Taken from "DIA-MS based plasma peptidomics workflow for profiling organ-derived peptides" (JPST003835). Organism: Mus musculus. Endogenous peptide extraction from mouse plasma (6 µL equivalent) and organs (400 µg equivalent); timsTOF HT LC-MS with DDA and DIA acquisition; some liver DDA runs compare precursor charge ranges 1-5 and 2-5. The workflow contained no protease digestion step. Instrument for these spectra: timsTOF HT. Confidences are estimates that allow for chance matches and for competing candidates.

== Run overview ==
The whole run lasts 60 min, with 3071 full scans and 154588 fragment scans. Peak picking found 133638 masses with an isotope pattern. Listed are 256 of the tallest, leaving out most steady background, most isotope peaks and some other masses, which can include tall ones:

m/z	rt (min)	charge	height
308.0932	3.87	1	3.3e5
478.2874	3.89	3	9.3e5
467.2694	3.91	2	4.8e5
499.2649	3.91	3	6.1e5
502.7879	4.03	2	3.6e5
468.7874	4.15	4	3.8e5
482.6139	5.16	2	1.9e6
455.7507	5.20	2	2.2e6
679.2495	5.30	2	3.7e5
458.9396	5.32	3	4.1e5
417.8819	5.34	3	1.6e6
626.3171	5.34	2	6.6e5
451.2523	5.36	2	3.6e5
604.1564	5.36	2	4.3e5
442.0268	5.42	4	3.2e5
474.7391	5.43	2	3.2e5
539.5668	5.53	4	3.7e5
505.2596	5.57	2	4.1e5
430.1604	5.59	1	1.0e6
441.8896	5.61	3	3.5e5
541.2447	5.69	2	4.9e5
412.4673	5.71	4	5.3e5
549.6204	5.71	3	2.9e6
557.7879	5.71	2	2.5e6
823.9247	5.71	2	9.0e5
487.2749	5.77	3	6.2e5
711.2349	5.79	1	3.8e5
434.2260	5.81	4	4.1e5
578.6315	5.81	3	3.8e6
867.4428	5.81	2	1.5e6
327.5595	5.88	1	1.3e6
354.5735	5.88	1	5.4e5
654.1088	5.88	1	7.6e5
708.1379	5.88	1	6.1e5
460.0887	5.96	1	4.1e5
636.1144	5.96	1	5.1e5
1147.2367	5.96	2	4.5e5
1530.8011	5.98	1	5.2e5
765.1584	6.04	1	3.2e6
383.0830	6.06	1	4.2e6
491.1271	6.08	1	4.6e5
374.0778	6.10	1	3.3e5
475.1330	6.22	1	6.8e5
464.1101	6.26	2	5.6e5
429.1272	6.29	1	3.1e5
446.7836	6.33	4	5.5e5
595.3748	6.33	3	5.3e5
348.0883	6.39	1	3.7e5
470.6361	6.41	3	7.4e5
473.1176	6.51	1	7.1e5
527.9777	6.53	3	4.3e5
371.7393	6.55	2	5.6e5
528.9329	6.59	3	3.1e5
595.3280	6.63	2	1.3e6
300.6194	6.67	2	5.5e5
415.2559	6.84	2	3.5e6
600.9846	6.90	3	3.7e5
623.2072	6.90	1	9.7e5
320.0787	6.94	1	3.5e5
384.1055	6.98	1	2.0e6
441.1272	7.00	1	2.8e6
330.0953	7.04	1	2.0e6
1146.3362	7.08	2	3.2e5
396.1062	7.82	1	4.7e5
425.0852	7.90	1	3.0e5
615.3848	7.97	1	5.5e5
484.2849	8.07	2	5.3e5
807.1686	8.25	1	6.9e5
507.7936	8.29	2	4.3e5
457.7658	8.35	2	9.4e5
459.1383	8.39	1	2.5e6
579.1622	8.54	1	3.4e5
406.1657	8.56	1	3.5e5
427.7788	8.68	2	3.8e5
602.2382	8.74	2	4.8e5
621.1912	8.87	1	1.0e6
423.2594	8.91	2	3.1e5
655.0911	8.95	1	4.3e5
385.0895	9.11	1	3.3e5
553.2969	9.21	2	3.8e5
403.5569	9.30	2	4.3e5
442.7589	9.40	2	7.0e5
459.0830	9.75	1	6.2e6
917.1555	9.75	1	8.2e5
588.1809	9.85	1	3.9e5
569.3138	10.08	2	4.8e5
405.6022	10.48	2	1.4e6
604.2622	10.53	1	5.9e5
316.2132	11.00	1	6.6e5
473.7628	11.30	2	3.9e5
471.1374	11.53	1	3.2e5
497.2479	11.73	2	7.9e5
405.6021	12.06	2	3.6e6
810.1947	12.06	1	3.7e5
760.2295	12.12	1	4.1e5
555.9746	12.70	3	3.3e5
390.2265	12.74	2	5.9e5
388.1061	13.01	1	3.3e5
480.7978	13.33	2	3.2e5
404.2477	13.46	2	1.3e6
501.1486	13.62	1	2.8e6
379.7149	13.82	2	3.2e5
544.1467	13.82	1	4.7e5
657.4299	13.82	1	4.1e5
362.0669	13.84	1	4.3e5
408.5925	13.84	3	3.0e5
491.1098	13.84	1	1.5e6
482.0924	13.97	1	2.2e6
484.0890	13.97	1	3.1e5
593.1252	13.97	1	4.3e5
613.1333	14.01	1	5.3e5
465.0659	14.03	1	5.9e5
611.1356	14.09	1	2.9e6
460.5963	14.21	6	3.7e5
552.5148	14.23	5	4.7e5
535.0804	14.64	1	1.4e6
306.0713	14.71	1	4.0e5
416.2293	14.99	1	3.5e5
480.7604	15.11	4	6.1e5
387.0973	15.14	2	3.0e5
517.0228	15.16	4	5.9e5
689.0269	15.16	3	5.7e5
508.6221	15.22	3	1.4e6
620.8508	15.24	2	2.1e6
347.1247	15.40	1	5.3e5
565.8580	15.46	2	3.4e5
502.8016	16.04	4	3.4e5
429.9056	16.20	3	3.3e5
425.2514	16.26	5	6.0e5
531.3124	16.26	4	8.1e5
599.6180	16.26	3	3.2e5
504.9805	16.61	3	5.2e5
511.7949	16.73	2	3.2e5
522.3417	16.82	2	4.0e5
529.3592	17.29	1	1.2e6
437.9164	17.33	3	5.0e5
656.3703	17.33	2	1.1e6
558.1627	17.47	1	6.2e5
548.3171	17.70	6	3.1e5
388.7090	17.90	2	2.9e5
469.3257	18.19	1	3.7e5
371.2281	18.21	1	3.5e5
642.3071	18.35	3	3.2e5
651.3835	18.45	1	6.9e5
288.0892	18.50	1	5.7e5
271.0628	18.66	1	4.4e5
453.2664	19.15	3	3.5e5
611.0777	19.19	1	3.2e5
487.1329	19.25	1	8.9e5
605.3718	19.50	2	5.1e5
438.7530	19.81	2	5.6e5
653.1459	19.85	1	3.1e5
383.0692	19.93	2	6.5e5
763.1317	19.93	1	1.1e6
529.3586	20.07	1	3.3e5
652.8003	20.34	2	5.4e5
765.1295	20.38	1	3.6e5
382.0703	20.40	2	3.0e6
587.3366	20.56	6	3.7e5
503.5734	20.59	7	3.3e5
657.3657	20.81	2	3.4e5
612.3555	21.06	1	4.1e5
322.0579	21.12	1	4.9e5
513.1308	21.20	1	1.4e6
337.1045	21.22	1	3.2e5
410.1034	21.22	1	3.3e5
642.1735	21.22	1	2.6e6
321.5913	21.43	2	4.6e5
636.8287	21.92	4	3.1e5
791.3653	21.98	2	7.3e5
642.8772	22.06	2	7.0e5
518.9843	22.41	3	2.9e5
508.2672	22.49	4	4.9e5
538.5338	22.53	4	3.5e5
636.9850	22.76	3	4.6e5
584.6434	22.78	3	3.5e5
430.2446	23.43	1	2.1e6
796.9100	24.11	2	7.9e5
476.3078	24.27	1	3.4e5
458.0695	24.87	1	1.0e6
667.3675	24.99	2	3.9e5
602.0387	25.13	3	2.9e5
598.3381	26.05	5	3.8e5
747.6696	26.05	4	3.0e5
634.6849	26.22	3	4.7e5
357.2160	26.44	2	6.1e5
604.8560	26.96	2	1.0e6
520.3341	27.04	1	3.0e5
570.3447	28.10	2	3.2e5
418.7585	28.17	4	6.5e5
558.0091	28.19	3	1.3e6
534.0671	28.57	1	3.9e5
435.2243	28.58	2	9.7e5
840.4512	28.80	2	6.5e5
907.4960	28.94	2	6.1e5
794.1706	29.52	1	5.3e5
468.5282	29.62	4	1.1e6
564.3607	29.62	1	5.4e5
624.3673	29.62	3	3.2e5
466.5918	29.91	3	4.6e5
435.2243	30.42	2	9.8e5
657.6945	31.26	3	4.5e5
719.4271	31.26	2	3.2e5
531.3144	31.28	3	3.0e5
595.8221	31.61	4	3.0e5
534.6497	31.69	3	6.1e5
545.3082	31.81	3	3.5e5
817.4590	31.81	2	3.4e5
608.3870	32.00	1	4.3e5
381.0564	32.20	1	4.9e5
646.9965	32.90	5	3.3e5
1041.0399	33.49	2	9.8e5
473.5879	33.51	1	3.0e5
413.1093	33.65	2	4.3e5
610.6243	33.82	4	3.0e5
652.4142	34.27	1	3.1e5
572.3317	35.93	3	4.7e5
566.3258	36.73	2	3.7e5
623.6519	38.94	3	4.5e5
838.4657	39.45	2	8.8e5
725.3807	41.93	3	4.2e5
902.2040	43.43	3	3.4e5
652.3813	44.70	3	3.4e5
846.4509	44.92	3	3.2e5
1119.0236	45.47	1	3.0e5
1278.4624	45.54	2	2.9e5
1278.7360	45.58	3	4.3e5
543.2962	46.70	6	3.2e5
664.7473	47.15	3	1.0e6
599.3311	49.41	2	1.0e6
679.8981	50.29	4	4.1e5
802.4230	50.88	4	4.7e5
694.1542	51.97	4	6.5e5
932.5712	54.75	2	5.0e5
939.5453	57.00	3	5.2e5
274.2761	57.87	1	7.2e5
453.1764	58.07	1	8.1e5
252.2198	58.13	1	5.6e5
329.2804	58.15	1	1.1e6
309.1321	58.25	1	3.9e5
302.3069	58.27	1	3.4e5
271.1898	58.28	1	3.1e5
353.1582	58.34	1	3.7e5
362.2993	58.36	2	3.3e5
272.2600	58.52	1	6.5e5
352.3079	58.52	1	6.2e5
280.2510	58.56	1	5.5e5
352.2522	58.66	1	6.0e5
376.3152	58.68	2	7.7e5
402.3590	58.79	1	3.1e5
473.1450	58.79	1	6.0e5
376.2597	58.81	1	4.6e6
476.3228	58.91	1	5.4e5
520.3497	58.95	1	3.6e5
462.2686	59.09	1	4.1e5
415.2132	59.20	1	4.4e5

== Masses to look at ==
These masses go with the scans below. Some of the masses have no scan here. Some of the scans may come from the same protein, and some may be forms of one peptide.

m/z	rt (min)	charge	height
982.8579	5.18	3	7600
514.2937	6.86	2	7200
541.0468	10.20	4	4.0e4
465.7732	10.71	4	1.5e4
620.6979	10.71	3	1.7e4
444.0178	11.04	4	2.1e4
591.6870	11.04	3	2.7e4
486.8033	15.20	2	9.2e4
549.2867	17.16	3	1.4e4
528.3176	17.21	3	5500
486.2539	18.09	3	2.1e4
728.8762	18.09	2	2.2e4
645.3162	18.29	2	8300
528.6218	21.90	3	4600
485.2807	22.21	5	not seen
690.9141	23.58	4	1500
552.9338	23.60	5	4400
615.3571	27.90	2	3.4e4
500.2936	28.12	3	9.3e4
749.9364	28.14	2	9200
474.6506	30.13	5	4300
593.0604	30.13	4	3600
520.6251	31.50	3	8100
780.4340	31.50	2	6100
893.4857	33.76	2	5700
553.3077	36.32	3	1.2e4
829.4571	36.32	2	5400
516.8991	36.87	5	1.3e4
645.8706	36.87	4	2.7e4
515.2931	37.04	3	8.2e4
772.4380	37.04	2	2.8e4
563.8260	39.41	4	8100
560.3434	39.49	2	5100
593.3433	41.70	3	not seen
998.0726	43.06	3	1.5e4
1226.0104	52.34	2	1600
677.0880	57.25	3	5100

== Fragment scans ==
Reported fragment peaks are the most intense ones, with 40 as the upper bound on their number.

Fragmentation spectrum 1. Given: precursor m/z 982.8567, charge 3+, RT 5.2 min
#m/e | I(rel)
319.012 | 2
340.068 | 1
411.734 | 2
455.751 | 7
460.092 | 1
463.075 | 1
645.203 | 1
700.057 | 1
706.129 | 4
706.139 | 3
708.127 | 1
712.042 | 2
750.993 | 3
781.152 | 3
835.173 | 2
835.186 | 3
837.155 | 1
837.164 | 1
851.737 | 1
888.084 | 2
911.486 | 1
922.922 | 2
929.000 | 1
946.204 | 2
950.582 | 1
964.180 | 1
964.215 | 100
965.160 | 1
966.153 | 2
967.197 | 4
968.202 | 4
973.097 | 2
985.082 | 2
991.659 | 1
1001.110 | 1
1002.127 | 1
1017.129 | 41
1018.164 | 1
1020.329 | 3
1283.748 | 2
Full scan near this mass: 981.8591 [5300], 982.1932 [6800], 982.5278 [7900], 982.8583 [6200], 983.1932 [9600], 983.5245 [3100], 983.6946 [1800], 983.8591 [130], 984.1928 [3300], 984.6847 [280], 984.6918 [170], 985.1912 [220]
Candidate: no reliable match

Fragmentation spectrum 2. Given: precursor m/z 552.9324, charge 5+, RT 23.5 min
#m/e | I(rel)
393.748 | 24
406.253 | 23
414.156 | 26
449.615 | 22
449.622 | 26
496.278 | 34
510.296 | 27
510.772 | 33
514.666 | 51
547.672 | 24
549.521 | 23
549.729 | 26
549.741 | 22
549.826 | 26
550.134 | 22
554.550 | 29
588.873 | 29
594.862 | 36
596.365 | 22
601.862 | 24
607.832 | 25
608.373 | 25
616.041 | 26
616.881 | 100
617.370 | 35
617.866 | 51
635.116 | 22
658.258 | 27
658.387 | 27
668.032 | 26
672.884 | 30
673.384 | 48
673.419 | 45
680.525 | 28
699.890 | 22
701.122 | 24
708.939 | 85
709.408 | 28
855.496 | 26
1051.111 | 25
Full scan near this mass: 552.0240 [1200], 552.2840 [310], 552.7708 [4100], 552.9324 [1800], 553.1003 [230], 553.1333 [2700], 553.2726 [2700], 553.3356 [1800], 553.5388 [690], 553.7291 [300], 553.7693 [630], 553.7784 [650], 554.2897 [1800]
Candidate: ILKRNLYSDLQALGSKVKAQKKKM
Estimated confidence: about even, 60%
Other candidates: none in contention
What each peak is: 406.25 -> y3 | 510.30 -> b13^3 | 549.52 -> precursor-NH3^5 | 608.37 -> y11-NH3^2 | 616.88 -> y11^2 | 672.88 -> b11^2 | 673.38 -> b11^2+i | 673.42 -> y12^2 | 699.89 -> b12-NH3^2 | 708.94 -> y13^2

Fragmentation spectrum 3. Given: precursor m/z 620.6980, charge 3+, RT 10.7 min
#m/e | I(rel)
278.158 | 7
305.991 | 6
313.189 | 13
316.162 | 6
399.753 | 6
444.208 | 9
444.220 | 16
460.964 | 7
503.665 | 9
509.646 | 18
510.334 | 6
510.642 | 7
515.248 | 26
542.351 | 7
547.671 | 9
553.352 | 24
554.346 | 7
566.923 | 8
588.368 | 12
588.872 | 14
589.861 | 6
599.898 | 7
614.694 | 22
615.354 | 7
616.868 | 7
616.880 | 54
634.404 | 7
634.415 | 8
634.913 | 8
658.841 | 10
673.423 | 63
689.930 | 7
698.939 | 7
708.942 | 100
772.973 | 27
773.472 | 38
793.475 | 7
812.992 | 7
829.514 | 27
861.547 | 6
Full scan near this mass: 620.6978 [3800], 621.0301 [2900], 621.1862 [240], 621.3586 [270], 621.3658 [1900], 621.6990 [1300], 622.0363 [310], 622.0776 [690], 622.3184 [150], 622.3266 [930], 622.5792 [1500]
Candidate: SDLQALGSKVKAQKKKM
Estimated confidence: almost certain, 99%
Other candidates: none in contention
What each peak is: 278.16 -> y2 | 313.19 -> internal-LQA | 444.21 -> b4 | 515.25 -> b5 | 588.37 -> y10^2 | 588.87 -> y10^2+i | 614.69 -> precursor-H2O^3 | 616.88 -> y11^2 | 673.42 -> y12^2 | 708.94 -> y13^2 | 772.97 -> y14^2 | 773.47 -> y14^2+i | 829.51 -> y15^2

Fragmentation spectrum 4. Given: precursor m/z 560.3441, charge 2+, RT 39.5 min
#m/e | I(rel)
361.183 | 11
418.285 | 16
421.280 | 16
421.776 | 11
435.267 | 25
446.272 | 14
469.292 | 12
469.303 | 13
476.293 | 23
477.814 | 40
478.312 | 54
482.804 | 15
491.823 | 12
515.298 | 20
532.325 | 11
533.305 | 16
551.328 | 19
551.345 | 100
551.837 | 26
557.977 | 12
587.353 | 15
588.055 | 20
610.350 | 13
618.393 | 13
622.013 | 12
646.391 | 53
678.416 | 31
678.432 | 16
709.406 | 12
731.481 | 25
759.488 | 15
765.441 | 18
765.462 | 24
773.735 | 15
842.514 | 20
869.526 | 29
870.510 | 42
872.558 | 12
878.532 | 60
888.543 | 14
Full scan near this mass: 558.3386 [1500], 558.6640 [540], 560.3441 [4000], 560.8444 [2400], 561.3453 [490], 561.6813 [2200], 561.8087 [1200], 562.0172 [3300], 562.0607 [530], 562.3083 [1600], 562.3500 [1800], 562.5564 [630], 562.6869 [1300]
Candidate: QLLSKFGLLT
Estimated confidence: highly likely, 90%
Other candidates: none in contention
What each peak is: 435.27 -> b8-H2O^2 | 551.35 -> precursor-H2O^2 | 551.84 -> precursor-NH3^2 | 678.42 -> y6 | 765.44 -> y7 | 869.53 -> b8-H2O | 870.51 -> b8-NH3 | 878.53 -> y8

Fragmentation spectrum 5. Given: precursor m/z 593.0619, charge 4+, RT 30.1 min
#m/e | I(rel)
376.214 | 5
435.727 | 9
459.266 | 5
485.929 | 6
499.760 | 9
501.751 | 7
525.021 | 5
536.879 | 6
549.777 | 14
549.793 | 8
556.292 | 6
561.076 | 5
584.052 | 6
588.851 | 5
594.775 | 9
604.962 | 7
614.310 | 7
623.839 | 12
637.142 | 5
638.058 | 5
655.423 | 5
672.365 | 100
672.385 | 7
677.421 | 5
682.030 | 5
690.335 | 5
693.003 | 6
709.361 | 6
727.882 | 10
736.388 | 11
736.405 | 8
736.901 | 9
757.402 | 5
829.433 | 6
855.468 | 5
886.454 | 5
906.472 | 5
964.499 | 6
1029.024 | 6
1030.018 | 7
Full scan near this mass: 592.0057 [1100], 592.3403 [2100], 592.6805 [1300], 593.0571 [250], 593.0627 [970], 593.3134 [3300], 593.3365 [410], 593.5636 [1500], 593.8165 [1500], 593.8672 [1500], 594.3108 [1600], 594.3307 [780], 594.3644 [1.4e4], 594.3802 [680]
Candidate: PSKPSTGGWQPLRFDGGAFHVK
Estimated confidence: highly likely, 90%
Other candidates: none in contention
What each peak is: 623.84 -> y11^2 | 672.37 -> y12^2 | 727.88 -> y13-NH3^2 | 736.39 -> y13^2 | 829.43 -> y14^2 | 886.45 -> y16^2 | 1029.02 -> y19^2

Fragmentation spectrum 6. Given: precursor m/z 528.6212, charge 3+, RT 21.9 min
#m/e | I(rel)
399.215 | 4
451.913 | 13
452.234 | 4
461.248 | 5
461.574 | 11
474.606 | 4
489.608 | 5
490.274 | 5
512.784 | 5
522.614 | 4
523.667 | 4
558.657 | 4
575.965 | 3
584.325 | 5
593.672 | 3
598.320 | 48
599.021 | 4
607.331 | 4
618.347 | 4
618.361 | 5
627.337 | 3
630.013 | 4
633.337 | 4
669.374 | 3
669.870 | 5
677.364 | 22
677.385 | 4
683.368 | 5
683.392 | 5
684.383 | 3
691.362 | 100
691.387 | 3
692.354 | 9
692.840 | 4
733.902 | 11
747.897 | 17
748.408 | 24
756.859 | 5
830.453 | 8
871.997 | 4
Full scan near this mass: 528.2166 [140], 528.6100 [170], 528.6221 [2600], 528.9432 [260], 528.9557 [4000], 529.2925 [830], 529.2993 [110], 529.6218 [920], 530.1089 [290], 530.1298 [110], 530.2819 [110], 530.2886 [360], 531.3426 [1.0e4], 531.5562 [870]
Candidate: PRYTVHVRGEWLA
Estimated confidence: highly likely, 90%
Other candidates: none in contention
What each peak is: 399.22 -> b3-H2O | 522.61 -> precursor-H2O^3 | 584.33 -> y10^2 | 598.32 -> b10^2 | 691.36 -> b11^2 | 747.90 -> b12^2 | 830.45 -> y7

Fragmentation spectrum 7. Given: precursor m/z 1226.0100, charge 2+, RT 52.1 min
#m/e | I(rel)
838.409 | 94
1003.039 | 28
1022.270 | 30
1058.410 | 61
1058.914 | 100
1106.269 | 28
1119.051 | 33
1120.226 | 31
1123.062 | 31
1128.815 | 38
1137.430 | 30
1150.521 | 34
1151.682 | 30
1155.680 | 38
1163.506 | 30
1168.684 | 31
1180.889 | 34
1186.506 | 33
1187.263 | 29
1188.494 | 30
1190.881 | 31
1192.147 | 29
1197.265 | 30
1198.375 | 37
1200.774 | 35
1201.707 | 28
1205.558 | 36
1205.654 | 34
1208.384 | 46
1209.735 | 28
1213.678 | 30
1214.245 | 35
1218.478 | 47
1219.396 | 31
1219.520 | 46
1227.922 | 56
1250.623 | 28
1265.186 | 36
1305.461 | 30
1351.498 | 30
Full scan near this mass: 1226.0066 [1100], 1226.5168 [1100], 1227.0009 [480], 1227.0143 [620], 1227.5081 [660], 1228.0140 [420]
Candidate: no reliable match

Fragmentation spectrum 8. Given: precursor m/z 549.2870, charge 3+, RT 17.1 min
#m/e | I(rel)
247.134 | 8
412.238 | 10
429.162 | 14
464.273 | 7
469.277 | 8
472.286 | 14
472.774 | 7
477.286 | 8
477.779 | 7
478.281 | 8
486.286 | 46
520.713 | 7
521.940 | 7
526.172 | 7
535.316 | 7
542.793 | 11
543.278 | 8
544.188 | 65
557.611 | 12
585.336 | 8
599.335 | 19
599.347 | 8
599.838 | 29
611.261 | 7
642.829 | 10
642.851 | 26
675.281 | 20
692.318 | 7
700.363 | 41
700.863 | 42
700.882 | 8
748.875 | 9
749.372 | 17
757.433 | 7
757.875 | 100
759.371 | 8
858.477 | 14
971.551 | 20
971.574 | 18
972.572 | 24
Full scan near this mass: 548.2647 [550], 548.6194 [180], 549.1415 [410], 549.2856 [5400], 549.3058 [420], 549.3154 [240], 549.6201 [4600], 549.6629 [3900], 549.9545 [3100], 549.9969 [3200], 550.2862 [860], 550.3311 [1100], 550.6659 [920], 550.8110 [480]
Candidate: SLRKNSATIPESDDL
Estimated confidence: almost certain, 99%
Other candidates: none in contention
What each peak is: 429.16 -> internal-PESD | 477.29 -> b9-H2O^2 | 477.78 -> b9-NH3^2 | 478.28 -> b9-NH3^2+i | 486.29 -> b9^2 | 543.28 -> precursor-H2O^3 | 544.19 -> internal-PESDD | 599.34 -> b11^2 | 642.85 -> b12^2 | 675.28 -> y6 | 700.36 -> b13^2 | 700.86 -> b13^2+i | 748.88 -> b14-H2O^2 | 749.37 -> b14-NH3^2 | 757.43 -> b7 | 757.88 -> b14^2 | 858.48 -> b8 | 971.57 -> b9

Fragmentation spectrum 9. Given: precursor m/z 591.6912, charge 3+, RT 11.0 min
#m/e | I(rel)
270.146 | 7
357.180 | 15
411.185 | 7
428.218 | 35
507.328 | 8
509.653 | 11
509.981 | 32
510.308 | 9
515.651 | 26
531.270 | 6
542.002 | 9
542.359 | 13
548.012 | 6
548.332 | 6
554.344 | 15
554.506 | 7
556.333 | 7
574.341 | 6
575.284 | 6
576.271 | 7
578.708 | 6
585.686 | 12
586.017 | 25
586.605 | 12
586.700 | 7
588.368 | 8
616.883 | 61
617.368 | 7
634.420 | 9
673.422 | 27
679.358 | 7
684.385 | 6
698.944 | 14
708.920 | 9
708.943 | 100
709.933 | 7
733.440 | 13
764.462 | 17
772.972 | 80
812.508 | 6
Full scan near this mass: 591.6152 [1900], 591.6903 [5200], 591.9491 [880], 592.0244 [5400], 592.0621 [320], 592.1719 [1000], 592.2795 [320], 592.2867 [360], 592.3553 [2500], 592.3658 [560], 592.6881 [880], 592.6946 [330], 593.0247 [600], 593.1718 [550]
Relative to scan 3, this peptide measures about 87.02 Da lighter. Recurring here: scan 3's y10^2, y11^2, y12^2, y13^2 and y14^2. Moved by the same mass: scan 3's b4 to 357.18 (b3 here), b5 to 428.22 (b4 here).
Candidate: DLQALGSKVKAQKKKM
Estimated confidence: almost certain, 99%
Other candidates: none in contention
What each peak is: 357.18 -> b3 | 411.19 -> b4-NH3 | 428.22 -> b4 | 515.65 -> y14^3 | 556.33 -> b11^2 | 585.69 -> precursor-H2O^3 | 586.02 -> precursor-NH3^3 | 588.37 -> y10^2 | 616.88 -> y11^2 | 673.42 -> y12^2 | 708.94 -> y13^2 | 733.44 -> y6 | 764.46 -> y14-NH3^2 | 772.97 -> y14^2 | 812.51 -> b15^2

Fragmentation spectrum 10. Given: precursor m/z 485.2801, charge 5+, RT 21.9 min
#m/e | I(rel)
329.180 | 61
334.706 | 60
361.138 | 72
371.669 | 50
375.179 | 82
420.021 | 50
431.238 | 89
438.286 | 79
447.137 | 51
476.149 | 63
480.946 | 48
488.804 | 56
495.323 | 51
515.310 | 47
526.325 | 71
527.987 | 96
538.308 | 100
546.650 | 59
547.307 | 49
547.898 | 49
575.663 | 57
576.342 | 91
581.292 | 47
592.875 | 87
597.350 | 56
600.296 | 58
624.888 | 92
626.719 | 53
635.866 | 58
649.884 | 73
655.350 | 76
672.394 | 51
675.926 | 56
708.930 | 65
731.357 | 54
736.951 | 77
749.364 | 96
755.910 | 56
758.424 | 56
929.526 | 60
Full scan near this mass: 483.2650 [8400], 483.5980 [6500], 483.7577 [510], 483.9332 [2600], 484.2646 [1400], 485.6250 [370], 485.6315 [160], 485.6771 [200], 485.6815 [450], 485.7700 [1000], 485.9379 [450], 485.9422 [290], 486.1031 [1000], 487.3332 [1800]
Candidate: RNLYSDLQALGSKVKAQKKKM(+15.99)
Estimated confidence: about even, 60%
Other candidates: none in contention
What each peak is: 375.18 -> b6^2 | 488.80 -> y8^2 | 547.31 -> b4 | 624.89 -> y11^2 | 731.36 -> b6-H2O | 749.36 -> b6 | 929.53 -> y17-H2O^2

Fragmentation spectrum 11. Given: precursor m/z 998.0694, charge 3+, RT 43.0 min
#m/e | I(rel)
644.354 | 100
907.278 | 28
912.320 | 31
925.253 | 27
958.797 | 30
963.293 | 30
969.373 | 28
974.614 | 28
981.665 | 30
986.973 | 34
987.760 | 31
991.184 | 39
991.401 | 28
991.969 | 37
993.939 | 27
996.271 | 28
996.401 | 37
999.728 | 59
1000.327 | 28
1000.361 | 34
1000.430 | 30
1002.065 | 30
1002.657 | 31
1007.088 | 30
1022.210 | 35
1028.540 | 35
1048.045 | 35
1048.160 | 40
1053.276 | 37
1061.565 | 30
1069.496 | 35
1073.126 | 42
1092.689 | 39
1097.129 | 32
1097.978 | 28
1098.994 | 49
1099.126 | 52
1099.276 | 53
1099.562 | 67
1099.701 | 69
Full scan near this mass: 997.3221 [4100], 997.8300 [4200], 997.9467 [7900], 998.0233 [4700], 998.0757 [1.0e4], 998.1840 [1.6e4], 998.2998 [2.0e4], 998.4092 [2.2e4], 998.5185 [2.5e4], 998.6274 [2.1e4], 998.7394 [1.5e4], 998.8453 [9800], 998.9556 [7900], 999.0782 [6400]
Candidate: no peptide assigned

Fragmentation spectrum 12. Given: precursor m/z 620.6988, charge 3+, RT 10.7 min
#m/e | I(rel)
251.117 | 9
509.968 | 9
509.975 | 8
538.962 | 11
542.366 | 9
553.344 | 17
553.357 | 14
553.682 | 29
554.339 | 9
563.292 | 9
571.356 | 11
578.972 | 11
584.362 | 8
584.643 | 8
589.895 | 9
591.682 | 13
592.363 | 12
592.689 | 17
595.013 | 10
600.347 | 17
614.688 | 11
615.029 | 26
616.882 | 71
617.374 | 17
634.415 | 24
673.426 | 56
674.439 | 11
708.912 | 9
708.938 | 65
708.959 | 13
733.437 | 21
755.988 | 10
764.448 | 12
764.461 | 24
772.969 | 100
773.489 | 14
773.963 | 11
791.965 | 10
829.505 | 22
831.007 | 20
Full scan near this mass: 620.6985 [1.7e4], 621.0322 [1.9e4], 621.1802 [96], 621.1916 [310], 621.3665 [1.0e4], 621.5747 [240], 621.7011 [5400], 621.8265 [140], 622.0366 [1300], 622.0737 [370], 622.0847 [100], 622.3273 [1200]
Same precursor as scan 3 and at about the same time. Shared peaks include scan 3's y11^2, y12^2, y13^2, y14^2 and y15^2.
Candidate: SDLQALGSKVKAQKKKM
Estimated confidence: highly likely, 90%
Other candidates: none in contention
What each peak is: 553.34 -> y15^3 | 553.68 -> y15^3+i | 591.68 -> y16^3 | 614.69 -> precursor-H2O^3 | 616.88 -> y11^2 | 673.43 -> y12^2 | 708.94 -> y13^2 | 733.44 -> y6 | 764.46 -> y14-NH3^2 | 772.97 -> y14^2 | 791.97 -> b15^2 | 829.51 -> y15^2

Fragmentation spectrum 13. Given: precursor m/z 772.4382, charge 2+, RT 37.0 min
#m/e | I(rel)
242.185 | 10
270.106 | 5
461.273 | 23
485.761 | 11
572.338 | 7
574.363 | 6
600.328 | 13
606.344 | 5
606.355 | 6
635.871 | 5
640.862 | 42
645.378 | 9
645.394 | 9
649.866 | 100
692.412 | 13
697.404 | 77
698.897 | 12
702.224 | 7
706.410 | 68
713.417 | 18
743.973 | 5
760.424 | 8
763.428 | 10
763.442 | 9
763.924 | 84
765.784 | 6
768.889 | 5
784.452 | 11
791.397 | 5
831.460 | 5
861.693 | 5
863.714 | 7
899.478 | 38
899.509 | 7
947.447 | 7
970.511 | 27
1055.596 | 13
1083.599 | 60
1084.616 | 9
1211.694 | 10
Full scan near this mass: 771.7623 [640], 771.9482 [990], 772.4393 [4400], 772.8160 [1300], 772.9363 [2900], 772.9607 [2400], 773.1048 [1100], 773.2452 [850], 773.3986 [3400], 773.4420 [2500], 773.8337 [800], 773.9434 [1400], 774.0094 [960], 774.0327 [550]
Candidate: VRMNVLADALKSIN
Estimated confidence: almost certain, 99%
Other candidates: none in contention
What each peak is: 242.19 -> internal-LK | 461.27 -> y4 | 485.76 -> b9^2 | 572.34 -> a5 | 574.36 -> y5 | 600.33 -> b5 | 606.36 -> b11^2 | 640.86 -> b12-H2O^2 | 645.39 -> y6 | 649.87 -> b12^2 | 697.40 -> b13-H2O^2 | 706.41 -> b13^2 | 713.42 -> b6 | 760.42 -> y7 | 763.43 -> precursor-H2O^2 | 763.92 -> precursor-NH3^2 | 784.45 -> b7 | 831.46 -> y8 | 899.48 -> b8 | 970.51 -> b9 | 1083.60 -> b10 | 1211.69 -> b11

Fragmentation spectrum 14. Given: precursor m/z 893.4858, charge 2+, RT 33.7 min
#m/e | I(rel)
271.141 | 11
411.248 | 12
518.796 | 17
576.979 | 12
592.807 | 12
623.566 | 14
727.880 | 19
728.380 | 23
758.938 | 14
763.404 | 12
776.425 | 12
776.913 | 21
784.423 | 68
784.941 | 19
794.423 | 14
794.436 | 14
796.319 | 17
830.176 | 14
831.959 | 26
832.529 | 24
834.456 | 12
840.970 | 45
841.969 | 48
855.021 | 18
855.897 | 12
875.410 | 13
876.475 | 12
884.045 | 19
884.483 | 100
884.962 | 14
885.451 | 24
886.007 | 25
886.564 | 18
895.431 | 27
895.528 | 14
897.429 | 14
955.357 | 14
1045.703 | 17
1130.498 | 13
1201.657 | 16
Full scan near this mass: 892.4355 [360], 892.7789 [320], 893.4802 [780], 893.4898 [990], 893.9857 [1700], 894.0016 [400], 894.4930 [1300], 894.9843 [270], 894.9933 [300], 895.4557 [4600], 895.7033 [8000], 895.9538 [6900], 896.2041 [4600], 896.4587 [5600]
Candidate: QAAWKEARASLQNLLS
Estimated confidence: highly likely, 90%
Other candidates: none in contention
What each peak is: 271.14 -> b3 | 727.88 -> b13^2 | 728.38 -> b13^2+i | 784.42 -> b14^2 | 831.96 -> b15-H2O^2 | 840.97 -> b15^2 | 884.48 -> precursor-H2O^2 | 1201.66 -> y11

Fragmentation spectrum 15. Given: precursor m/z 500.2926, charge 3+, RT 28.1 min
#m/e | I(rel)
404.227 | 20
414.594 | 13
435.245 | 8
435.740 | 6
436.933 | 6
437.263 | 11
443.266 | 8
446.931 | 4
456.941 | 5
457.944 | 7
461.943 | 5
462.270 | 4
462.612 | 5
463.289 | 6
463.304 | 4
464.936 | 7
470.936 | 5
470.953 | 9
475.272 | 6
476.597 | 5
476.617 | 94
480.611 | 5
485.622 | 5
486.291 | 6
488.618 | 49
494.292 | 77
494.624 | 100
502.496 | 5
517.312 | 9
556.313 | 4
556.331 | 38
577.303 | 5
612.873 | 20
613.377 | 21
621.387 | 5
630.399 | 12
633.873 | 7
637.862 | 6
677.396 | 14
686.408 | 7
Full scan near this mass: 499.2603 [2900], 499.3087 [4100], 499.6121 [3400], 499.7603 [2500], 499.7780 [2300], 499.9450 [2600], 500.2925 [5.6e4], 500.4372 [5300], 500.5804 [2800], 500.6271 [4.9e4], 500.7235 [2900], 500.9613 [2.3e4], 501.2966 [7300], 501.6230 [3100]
Candidate: QELWRRLLGRTA
Estimated confidence: highly likely, 90%
Other candidates: none in contention
What each peak is: 404.23 -> y4 | 414.59 -> y10^3 | 435.25 -> b6^2 | 463.29 -> y8-NH3^2 | 494.29 -> precursor-H2O^3 | 494.62 -> precursor-NH3^3 | 517.31 -> y5 | 556.33 -> y9-NH3^2 | 612.87 -> y10-NH3^2 | 613.38 -> y6-NH3 | 621.39 -> y10^2 | 630.40 -> y6 | 677.40 -> y11-NH3^2

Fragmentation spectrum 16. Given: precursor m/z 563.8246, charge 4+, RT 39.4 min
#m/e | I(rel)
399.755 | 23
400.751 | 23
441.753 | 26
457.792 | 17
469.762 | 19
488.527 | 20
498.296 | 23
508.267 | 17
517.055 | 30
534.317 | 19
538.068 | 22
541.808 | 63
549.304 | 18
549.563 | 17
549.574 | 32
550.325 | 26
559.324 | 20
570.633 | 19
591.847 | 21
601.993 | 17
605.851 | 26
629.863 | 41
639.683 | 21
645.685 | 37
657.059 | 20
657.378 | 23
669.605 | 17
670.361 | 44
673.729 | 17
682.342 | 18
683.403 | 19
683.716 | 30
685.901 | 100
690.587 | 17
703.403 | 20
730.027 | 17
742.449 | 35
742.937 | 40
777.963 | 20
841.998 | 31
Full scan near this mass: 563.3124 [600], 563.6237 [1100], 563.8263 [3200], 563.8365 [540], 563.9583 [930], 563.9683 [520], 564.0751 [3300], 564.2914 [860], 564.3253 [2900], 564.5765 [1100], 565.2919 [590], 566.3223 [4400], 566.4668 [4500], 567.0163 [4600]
Candidate: GARREQALLSQELWRRLLG
Estimated confidence: highly likely, 90%
Other candidates: none in contention
What each peak is: 400.75 -> y6^2 | 441.75 -> b8^2 | 498.30 -> b9^2 | 541.81 -> b10^2 | 549.57 -> y18^4 | 559.32 -> precursor-H2O^4 | 605.85 -> b11^2 | 670.36 -> b12^2 | 685.90 -> y11^2 | 742.45 -> y12^2 | 777.96 -> y13^2 | 842.00 -> y14^2

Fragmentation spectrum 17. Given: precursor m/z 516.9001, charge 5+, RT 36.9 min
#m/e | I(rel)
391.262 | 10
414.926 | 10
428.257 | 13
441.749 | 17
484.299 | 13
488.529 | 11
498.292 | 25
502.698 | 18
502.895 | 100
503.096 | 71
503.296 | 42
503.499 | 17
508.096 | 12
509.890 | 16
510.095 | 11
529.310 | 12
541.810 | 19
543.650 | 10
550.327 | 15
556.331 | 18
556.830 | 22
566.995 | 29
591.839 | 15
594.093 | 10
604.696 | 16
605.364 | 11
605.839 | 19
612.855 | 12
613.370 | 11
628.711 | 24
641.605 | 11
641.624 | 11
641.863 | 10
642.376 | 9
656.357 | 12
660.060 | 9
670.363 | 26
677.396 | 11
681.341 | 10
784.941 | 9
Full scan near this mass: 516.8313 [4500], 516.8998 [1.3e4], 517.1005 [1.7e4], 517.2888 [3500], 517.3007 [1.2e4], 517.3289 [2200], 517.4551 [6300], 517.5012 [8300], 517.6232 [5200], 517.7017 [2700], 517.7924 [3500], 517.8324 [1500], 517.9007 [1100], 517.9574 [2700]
Compared with scan 16, this peptide measures about 328.19 Da heavier. Shared peaks include scan 16's b8^2, b9^2, b10^2, b11^2 and b12^2.
Candidate: GARREQALLSQELWRRLLGRTA
Estimated confidence: highly likely, 90%
Other candidates: none in contention
What each peak is: 441.75 -> b8^2 | 498.29 -> b9^2 | 529.31 -> y13^3 | 541.81 -> b10^2 | 556.33 -> y9-NH3^2 | 556.83 -> y9-NH3^2+i | 567.00 -> y14^3 | 604.70 -> y15^3 | 605.84 -> b11^2 | 613.37 -> y6-NH3 | 670.36 -> b12^2 | 677.40 -> y11-NH3^2 | 681.34 -> b6-NH3 | 784.94 -> y13-NH3^2

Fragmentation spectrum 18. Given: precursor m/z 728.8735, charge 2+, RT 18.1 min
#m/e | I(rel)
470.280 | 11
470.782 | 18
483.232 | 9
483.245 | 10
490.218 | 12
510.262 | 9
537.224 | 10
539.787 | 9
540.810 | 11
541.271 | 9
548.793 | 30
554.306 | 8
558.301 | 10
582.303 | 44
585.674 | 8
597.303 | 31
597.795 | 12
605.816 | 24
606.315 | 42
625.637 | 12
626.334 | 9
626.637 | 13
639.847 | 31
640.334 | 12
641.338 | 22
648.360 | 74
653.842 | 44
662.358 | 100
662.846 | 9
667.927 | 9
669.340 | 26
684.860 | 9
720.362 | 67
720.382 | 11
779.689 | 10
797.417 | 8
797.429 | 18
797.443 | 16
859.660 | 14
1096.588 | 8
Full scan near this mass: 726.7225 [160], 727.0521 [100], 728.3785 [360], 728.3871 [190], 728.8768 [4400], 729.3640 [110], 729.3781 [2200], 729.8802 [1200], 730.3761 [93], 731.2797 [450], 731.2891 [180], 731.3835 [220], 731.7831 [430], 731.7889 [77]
Candidate: RYYVSKGLENID
Estimated confidence: almost certain, 99%
Other candidates: none in contention
What each peak is: 483.23 -> b3 | 490.22 -> y4 | 539.79 -> b9-H2O^2 | 548.79 -> b9^2 | 554.31 -> a4 | 582.30 -> b4 | 597.30 -> b10-NH3^2 | 605.82 -> b10^2 | 641.34 -> a5 | 653.84 -> b11-NH3^2 | 662.36 -> b11^2 | 669.34 -> b5 | 720.36 -> precursor-NH3^2 | 797.43 -> b6 | 1096.59 -> b9

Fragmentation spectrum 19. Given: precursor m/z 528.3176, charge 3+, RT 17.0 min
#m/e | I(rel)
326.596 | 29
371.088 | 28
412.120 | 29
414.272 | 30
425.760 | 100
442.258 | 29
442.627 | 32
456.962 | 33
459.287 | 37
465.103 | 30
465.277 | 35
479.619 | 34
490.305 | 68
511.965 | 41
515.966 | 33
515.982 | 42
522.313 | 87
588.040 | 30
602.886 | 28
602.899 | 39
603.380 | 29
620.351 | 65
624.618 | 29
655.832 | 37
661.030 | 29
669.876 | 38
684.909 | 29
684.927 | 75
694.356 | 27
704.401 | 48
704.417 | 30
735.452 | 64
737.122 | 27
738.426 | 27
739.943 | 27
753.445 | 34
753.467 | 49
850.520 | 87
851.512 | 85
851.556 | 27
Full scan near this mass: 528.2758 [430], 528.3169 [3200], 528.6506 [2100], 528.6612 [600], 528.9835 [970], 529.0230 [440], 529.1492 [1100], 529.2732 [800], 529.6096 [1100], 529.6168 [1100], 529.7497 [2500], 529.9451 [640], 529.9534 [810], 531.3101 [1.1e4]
Candidate: NTYKLLPPKNPAVK
Estimated confidence: highly likely, 90%
Other candidates: none in contention
What each peak is: 414.27 -> y4 | 425.76 -> y8^2 | 490.31 -> y13^3 | 522.31 -> precursor-H2O^3 | 602.90 -> y11^2 | 620.35 -> b5 | 753.47 -> y7 | 850.52 -> y8

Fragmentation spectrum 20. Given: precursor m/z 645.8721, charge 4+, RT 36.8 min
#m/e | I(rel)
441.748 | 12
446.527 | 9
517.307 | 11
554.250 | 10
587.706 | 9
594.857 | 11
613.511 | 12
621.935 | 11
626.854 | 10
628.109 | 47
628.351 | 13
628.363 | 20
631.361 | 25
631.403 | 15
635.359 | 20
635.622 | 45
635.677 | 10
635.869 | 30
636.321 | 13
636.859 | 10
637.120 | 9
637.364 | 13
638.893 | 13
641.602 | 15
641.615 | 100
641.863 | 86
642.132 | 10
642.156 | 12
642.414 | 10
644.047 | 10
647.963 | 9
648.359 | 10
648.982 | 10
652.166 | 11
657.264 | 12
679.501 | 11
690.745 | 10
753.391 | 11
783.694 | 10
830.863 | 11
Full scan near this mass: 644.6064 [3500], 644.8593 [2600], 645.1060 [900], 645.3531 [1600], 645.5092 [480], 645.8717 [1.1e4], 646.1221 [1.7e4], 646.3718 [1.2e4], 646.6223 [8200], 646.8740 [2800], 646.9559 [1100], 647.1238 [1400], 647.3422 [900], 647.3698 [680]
Candidate: GARREQALLSQELWRRLLGRTA
Estimated confidence: about even, 60%
Other candidates: none in contention
What each peak is: 441.75 -> b8^2 | 517.31 -> y5 | 628.36 -> y16^3 | 641.62 -> precursor-NH3^4 | 641.86 -> precursor-NH3^4+i

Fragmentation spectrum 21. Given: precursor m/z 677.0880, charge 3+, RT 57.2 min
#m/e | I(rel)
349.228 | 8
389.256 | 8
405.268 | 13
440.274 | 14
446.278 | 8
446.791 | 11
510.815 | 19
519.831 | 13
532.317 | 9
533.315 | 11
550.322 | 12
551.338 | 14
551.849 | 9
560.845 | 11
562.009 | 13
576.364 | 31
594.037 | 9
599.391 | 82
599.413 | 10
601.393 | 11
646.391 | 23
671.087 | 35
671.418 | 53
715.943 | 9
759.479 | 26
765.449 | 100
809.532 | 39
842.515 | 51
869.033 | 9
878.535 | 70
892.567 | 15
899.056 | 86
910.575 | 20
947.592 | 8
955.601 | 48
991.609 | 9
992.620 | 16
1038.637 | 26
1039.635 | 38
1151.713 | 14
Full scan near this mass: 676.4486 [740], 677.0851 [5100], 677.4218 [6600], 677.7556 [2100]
Candidate: KFLPLPLTQLLSKFGLLT
Estimated confidence: almost certain, 99%
Other candidates: none in contention
What each peak is: 389.26 -> b3 | 405.27 -> b7^2 | 446.28 -> internal-KFGL | 446.79 -> b8-H2O^2 | 510.82 -> b9-H2O^2 | 532.32 -> y5-H2O | 550.32 -> y5 | 551.34 -> y10-H2O^2 | 576.36 -> b10^2 | 599.39 -> b5 | 671.09 -> precursor-H2O^3 | 671.42 -> precursor-NH3^3 | 715.94 -> y13^2 | 765.45 -> y7 | 809.53 -> b7 | 842.52 -> b15^2 | 869.03 -> y16-NH3^2 | 878.54 -> y8 | 892.57 -> b8-H2O | 899.06 -> b16^2 | 910.58 -> b8 | 955.60 -> b17^2 | 991.61 -> y9 | 1038.64 -> b9 | 1151.71 -> b10

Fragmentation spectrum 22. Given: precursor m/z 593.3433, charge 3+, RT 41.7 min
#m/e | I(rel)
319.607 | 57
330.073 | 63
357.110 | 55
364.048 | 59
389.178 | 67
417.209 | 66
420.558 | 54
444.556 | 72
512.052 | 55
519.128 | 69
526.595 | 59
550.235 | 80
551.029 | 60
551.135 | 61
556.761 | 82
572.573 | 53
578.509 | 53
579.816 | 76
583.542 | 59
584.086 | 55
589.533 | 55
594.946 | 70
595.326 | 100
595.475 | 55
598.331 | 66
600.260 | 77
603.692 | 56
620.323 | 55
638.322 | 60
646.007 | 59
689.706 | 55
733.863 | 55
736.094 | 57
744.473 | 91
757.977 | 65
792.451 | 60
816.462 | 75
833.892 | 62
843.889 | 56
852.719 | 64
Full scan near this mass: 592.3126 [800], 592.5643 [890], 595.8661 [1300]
Candidate: no reliable match

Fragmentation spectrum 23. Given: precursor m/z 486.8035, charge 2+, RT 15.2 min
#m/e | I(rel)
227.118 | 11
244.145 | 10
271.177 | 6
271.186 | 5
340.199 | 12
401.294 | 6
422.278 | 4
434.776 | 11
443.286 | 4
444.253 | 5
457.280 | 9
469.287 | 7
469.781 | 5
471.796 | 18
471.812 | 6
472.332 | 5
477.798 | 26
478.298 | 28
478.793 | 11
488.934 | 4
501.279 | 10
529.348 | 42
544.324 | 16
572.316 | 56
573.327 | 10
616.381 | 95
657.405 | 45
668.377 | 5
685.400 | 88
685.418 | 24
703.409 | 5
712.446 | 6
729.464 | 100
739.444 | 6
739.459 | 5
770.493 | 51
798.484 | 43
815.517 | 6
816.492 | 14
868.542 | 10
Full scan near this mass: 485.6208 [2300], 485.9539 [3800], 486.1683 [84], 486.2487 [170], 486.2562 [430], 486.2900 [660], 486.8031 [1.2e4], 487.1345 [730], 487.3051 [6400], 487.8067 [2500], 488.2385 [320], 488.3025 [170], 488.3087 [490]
Candidate: SRLSGALLR
Estimated confidence: almost certain, 99%
Other candidates: none in contention
What each peak is: 227.12 -> b2-NH3 | 244.15 -> b2 | 271.18 -> y2-NH3 | 340.20 -> b3-NH3 | 401.29 -> y3 | 434.78 -> y8-NH3^2 | 443.29 -> y8^2 | 444.25 -> b4 | 472.33 -> y4 | 477.80 -> precursor-H2O^2 | 478.30 -> precursor-H2O^2+i | 501.28 -> b5 | 529.35 -> y5 | 544.32 -> a6 | 572.32 -> b6 | 616.38 -> y6 | 657.41 -> a7 | 668.38 -> b7-NH3 | 685.40 -> b7 | 712.45 -> y7-NH3 | 729.46 -> y7 | 770.49 -> a8 | 798.48 -> b8 | 868.54 -> y8-NH3

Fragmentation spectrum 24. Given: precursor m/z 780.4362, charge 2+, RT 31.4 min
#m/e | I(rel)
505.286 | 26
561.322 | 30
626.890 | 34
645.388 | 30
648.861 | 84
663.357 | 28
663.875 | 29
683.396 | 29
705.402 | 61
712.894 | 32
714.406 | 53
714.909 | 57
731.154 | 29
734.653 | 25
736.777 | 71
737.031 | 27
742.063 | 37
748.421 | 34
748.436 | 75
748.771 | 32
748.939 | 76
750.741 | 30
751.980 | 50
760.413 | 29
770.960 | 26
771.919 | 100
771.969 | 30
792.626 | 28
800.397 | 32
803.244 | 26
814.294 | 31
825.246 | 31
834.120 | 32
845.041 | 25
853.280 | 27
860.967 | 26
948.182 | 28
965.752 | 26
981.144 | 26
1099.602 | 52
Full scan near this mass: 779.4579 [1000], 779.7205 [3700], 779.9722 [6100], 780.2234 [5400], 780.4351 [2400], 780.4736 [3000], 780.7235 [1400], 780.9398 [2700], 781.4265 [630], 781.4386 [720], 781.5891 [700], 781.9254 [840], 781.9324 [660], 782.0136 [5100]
Compared with scan 13, the neutral mass is about 16.00 Da heavier. Shared peaks include scan 13's y6 and y7. Moved by the same mass, divided by the ion's charge: that scan's b10 to 1099.60, b13^2 to 714.41.
Candidate: VRM(+15.99)NVLADALKSIN
Estimated confidence: highly likely, 90%
Other candidates: none in contention
What each peak is: 645.39 -> y6 | 648.86 -> b12-H2O^2 | 705.40 -> b13-H2O^2 | 714.41 -> b13^2 | 714.91 -> b13^2+i | 748.44 -> precursor-CH4SO^2 | 748.94 -> precursor-CH4SO^2+i | 760.41 -> y7 | 771.92 -> precursor-NH3^2 | 1099.60 -> b10

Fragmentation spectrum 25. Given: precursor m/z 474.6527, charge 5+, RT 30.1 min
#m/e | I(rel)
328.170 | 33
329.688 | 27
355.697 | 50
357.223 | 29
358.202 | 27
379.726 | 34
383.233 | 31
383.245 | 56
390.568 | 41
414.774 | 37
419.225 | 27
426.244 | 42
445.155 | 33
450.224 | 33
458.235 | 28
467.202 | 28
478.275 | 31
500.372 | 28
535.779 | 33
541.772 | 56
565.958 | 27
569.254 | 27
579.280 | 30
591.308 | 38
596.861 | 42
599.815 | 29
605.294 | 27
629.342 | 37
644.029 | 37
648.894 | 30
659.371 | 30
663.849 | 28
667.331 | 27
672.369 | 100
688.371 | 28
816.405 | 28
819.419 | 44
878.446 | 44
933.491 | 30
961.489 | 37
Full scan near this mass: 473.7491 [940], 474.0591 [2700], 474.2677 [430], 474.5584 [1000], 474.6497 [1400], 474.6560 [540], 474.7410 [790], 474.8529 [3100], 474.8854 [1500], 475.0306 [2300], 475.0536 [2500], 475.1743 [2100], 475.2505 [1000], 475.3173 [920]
Candidate: PSKPSTGGWQPLRFDGGAFHVK
Estimated confidence: highly likely, 90%
Other candidates: none in contention
What each peak is: 328.17 -> b7^2 | 329.69 -> y6^2 | 358.20 -> y7^2 | 383.25 -> y3 | 591.31 -> y16^3 | 629.34 -> internal-PLRFD | 663.85 -> y12-NH3^2 | 672.37 -> y12^2 | 688.37 -> b13-NH3^2 | 819.42 -> b15-NH3^2

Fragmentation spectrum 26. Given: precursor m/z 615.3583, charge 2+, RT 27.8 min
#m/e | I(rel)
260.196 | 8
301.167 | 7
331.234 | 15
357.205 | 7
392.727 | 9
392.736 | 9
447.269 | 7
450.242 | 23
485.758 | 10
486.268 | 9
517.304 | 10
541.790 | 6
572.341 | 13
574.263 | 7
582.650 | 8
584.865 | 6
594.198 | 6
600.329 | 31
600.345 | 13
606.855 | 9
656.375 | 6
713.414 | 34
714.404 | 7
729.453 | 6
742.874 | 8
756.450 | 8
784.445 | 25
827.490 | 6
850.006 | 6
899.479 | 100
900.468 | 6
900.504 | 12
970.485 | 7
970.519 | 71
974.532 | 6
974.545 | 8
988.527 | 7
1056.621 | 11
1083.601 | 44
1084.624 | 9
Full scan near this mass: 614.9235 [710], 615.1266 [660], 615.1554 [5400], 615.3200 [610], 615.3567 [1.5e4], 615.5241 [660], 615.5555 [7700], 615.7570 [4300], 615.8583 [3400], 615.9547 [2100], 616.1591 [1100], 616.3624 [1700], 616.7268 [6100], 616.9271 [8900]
Compared with scan 13, this peptide measures about 314.16 Da lighter. The peaks in common include that scan's b5, b6, b7, b8, b9, b9^2 and b10. Moved by the same mass: that scan's y5 to 260.20 (y2 here), y6 to 331.23 (y3 here), y8 to 517.30 (y5 here).
Candidate: VRMNVLADALK
Estimated confidence: almost certain, 99%
Other candidates: none in contention
What each peak is: 260.20 -> y2 | 331.23 -> y3 | 357.21 -> b6^2 | 392.73 -> b7^2 | 450.24 -> b8^2 | 485.76 -> b9^2 | 517.30 -> y5 | 600.33 -> b5 | 713.41 -> b6 | 729.45 -> y7 | 756.45 -> a7 | 784.45 -> b7 | 899.48 -> b8 | 970.52 -> b9 | 974.53 -> y9 | 1083.60 -> b10

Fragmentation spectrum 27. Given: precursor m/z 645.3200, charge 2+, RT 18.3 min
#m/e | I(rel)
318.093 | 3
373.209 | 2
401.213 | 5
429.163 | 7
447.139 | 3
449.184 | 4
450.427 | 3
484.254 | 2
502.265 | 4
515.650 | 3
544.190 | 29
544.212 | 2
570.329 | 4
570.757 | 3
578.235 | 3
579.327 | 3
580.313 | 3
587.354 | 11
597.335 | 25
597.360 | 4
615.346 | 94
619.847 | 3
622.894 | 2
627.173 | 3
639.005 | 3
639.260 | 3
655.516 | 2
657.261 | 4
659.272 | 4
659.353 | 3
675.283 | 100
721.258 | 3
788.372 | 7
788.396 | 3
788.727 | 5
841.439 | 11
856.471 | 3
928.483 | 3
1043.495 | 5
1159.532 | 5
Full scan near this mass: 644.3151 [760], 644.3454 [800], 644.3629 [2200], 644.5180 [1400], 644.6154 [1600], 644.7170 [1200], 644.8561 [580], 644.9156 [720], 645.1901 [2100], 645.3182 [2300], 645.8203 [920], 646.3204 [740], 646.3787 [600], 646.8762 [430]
Compared with scan 8, this peptide measures about 356.21 Da lighter. The peaks in common include that scan's y6. Shifted by that mass: that scan's b7 to 401.21 (b4 here), b8 to 502.27 (b5 here), b9 to 615.35 (b6 here).
Candidate: KNSATIPESDDL
Estimated confidence: almost certain, 99%
Other candidates: none in contention
What each peak is: 318.09 -> internal-SDD | 373.21 -> internal-SATI | 401.21 -> b4 | 429.16 -> internal-PESD | 447.14 -> internal-ESDD | 449.18 -> y4 | 484.25 -> b5-H2O | 502.27 -> b5 | 544.19 -> internal-PESDD | 570.76 -> b11-H2O^2 | 578.24 -> y5 | 587.35 -> a6 | 597.34 -> b6-H2O | 615.35 -> b6 | 657.26 -> y6-H2O | 675.28 -> y6 | 788.37 -> y7 | 841.44 -> b8 | 928.48 -> b9 | 1043.50 -> b10

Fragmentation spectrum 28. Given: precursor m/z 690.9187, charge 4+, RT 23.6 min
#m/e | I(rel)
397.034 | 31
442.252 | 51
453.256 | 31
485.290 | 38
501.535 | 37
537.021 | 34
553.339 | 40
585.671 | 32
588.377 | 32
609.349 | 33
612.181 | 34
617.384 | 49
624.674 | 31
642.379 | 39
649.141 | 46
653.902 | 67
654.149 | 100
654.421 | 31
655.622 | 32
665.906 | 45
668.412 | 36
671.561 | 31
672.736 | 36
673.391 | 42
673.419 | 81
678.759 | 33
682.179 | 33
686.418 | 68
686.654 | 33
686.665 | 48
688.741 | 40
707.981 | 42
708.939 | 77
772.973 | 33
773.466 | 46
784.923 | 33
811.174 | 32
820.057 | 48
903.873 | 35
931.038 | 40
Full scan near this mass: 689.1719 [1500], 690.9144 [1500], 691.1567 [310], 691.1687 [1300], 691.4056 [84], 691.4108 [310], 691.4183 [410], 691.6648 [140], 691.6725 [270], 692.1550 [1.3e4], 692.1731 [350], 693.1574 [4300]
Against scan 12, this peptide measures about 900.57 Da heavier. Recurring here: that scan's y12^2, y13^2, y14^2 and y15^3.
Candidate: ILKRNLYSDLQALGSKVKAQKKKM
Estimated confidence: about even, 60%
Other candidates: none in contention
What each peak is: 553.34 -> y15^3 | 588.38 -> y10^2 | 673.42 -> y12^2 | 686.42 -> precursor-H2O^4 | 686.65 -> precursor-NH3^4 | 686.67 -> precursor-H2O^4+i | 708.94 -> y13^2 | 772.97 -> y14^2

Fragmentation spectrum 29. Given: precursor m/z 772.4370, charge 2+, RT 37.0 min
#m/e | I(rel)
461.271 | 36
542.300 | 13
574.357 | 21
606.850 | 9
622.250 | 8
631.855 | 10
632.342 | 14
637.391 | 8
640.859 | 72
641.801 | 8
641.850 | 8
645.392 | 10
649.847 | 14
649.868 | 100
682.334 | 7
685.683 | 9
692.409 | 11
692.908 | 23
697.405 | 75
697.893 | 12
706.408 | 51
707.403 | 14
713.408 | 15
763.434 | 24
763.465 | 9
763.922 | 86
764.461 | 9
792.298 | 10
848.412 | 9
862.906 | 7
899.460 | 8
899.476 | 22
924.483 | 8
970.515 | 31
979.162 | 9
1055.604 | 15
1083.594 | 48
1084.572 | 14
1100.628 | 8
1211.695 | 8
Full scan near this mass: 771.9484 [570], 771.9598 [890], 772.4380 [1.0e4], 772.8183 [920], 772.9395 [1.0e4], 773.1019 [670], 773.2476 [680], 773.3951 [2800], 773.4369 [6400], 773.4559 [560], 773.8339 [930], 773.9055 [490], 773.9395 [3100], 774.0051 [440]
Same precursor as scan 13 and at about the same time. The peaks in common include that scan's b9, b10, b11, b12^2, b13^2, y4, y5 and y6.
Candidate: VRMNVLADALKSIN
Estimated confidence: almost certain, 99%
Other candidates: none in contention
What each peak is: 461.27 -> y4 | 542.30 -> b10^2 | 574.36 -> y5 | 640.86 -> b12-H2O^2 | 645.39 -> y6 | 649.87 -> b12^2 | 697.41 -> b13-H2O^2 | 697.89 -> b13-NH3^2 | 706.41 -> b13^2 | 713.41 -> b6 | 763.43 -> precursor-H2O^2 | 763.92 -> precursor-NH3^2 | 899.48 -> b8 | 970.52 -> b9 | 1055.60 -> a10 | 1083.59 -> b10 | 1211.70 -> b11

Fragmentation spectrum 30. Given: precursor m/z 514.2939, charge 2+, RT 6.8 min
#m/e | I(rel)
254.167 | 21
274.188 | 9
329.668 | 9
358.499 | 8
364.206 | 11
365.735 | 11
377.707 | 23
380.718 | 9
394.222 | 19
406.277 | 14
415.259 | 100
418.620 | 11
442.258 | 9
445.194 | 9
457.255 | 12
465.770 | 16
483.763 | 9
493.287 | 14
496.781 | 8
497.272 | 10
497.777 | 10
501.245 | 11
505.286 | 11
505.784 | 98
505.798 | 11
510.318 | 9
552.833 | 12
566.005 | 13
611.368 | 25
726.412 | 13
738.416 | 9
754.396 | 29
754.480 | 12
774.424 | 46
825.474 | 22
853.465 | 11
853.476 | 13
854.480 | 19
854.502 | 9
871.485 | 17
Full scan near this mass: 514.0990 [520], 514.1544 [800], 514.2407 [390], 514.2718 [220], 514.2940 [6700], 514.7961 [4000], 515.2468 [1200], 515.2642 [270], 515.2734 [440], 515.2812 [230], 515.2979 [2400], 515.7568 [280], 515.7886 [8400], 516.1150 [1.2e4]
Candidate: PRYTVHVR
Estimated confidence: almost certain, 99%
Other candidates: none in contention
What each peak is: 274.19 -> y2 | 377.71 -> b6^2 | 394.22 -> y3-NH3 | 457.26 -> y7-NH3^2 | 465.77 -> y7^2 | 493.29 -> y4-NH3 | 501.25 -> b4-NH3 | 505.29 -> precursor-H2O^2 | 505.78 -> precursor-NH3^2 | 510.32 -> y4 | 611.37 -> y5 | 726.41 -> a6 | 754.40 -> b6 | 774.42 -> y6 | 825.47 -> a7 | 853.47 -> b7

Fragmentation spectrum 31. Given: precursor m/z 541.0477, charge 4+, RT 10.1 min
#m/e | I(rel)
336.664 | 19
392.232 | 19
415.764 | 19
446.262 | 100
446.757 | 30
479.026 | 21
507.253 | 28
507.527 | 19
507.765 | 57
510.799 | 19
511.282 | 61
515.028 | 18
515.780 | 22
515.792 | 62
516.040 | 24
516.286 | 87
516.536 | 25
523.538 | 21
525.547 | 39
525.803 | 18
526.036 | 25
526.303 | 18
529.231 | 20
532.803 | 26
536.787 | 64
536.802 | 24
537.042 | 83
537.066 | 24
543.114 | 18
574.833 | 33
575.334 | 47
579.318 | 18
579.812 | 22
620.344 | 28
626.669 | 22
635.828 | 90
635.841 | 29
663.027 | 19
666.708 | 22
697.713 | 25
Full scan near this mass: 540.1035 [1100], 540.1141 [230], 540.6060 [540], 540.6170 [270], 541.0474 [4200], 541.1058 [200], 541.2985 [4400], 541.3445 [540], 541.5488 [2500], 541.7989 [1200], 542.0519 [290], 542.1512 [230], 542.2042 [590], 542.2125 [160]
Candidate: ASQARLRDDKELRQRAFT
Estimated confidence: about even, 60%
Other candidates: none in contention
What each peak is: 392.23 -> b7^2 | 446.26 -> y7^2 | 507.25 -> b9^2 | 536.79 -> precursor-NH3^4 | 537.04 -> precursor-NH3^4+i | 574.83 -> y9^2 | 635.83 -> b11^2

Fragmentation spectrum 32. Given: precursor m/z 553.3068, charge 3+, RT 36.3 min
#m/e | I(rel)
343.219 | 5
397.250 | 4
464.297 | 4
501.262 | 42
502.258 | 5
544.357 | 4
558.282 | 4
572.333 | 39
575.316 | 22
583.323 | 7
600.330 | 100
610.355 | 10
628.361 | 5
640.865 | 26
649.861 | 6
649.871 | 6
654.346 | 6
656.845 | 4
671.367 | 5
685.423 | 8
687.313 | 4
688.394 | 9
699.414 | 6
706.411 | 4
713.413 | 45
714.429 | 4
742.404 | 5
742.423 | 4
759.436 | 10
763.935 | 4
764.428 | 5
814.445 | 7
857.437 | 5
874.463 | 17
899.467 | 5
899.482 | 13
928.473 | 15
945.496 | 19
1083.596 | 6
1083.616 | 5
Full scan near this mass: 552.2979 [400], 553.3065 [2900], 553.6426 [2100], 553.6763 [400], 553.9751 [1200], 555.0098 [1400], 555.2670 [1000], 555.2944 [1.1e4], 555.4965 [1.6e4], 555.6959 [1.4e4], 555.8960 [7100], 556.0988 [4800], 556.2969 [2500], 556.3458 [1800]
Against scan 13, the neutral mass is about 114.04 Da heavier. The peaks in common include scan 13's b5, b6, b8, b10, b12^2 and b13^2. Moved by the same mass: scan 13's y4 to 575.32 (y5 here), y5 to 688.39 (y6 here), y6 to 759.44 (y7 here), y7 to 874.46 (y8 here), y8 to 945.50 (y9 here).
Candidate: VRMNVLADALKSINN
Estimated confidence: almost certain, 99%
Other candidates: none in contention
What each peak is: 501.26 -> b4 | 558.28 -> y5-NH3 | 572.33 -> a5 | 575.32 -> y5 | 600.33 -> b5 | 640.87 -> b12-H2O^2 | 649.87 -> b12^2 | 671.37 -> y6-NH3 | 685.42 -> a6 | 688.39 -> y6 | 706.41 -> b13^2 | 713.41 -> b6 | 742.40 -> y7-NH3 | 759.44 -> y7 | 857.44 -> y8-NH3 | 874.46 -> y8 | 899.48 -> b8 | 928.47 -> y9-NH3 | 945.50 -> y9 | 1083.60 -> b10

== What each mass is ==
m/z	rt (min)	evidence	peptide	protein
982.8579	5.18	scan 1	unassigned	-
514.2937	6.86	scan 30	PRYTVHVR	Hal
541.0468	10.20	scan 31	ASQARLRDDKELRQRAFT (uncertain)	Fah, if the peptide is right
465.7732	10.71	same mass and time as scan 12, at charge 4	SDLQALGSKVKAQKKKM	Retsat
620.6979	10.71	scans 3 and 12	SDLQALGSKVKAQKKKM	Retsat
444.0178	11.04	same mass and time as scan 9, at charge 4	DLQALGSKVKAQKKKM	Retsat
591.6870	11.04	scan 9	DLQALGSKVKAQKKKM	Retsat
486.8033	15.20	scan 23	SRLSGALLR	Prodh2
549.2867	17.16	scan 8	SLRKNSATIPESDDL	Hal
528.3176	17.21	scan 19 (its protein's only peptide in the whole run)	NTYKLLPPKNPAVK	Cpne3 (rests on one peptide)
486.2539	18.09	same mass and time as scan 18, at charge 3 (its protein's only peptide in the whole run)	RYYVSKGLENID	Ndufa1 (rests on one peptide)
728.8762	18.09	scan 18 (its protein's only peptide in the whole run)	RYYVSKGLENID	Ndufa1 (rests on one peptide)
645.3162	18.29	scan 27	KNSATIPESDDL	Hal
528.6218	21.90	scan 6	PRYTVHVRGEWLA	Hal
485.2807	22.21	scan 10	RNLYSDLQALGSKVKAQKKKM(+15.99) (uncertain)	Retsat, if the peptide is right
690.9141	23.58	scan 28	ILKRNLYSDLQALGSKVKAQKKKM (uncertain)	Retsat, if the peptide is right
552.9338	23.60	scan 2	ILKRNLYSDLQALGSKVKAQKKKM (uncertain)	Retsat, if the peptide is right
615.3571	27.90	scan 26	VRMNVLADALK	Rps15a
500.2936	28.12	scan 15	QELWRRLLGRTA	Prodh2
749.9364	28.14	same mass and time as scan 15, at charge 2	QELWRRLLGRTA	Prodh2
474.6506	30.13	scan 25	PSKPSTGGWQPLRFDGGAFHVK	Prodh2
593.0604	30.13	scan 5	PSKPSTGGWQPLRFDGGAFHVK	Prodh2
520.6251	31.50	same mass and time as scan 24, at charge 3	VRM(+15.99)NVLADALKSIN	Rps15a
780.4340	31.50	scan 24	VRM(+15.99)NVLADALKSIN	Rps15a
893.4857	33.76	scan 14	QAAWKEARASLQNLLS	Fah
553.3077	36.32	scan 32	VRMNVLADALKSINN	Rps15a
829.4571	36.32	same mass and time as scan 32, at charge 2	VRMNVLADALKSINN	Rps15a
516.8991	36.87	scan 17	GARREQALLSQELWRRLLGRTA	Prodh2
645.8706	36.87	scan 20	GARREQALLSQELWRRLLGRTA (uncertain)	Prodh2, if the peptide is right
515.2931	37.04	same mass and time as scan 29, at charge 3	VRMNVLADALKSIN	Rps15a
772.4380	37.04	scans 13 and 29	VRMNVLADALKSIN	Rps15a
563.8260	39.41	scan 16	GARREQALLSQELWRRLLG	Prodh2
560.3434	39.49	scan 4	QLLSKFGLLT	Retsat
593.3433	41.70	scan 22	unassigned	-
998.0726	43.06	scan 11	unassigned	-
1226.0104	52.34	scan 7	unassigned	-
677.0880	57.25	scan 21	KFLPLPLTQLLSKFGLLT	Retsat

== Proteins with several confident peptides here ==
- Scans 3, 4, 9, 12 and 21: 4 peptides of All-trans-retinol 13,14-reductase (Retsat, Q64FW2). These scans cover residues 211-228 and 593-609 of its 609 residues. Scans 2, 10 and 28 may belong here too.
- Scans 5, 15, 16, 17, 23 and 25: 5 peptides of Hydroxyproline dehydrogenase (Prodh2, Q8VCZ9). These scans cover residues 11-32, 69-77 and 435-456 of its 456 residues. Scan 20 may belong here too.
- Scans 6, 8, 27 and 30: 4 peptides of Histidine ammonia-lyase (Hal, P35492). These scans cover residues 2-14 and 643-657 of its 657 residues.
- Scans 13, 24, 26, 29 and 32: 3 peptides of Small ribosomal subunit protein uS8 (Rps15a, P62245). These scans cover residues 2-16 of its 130 residues.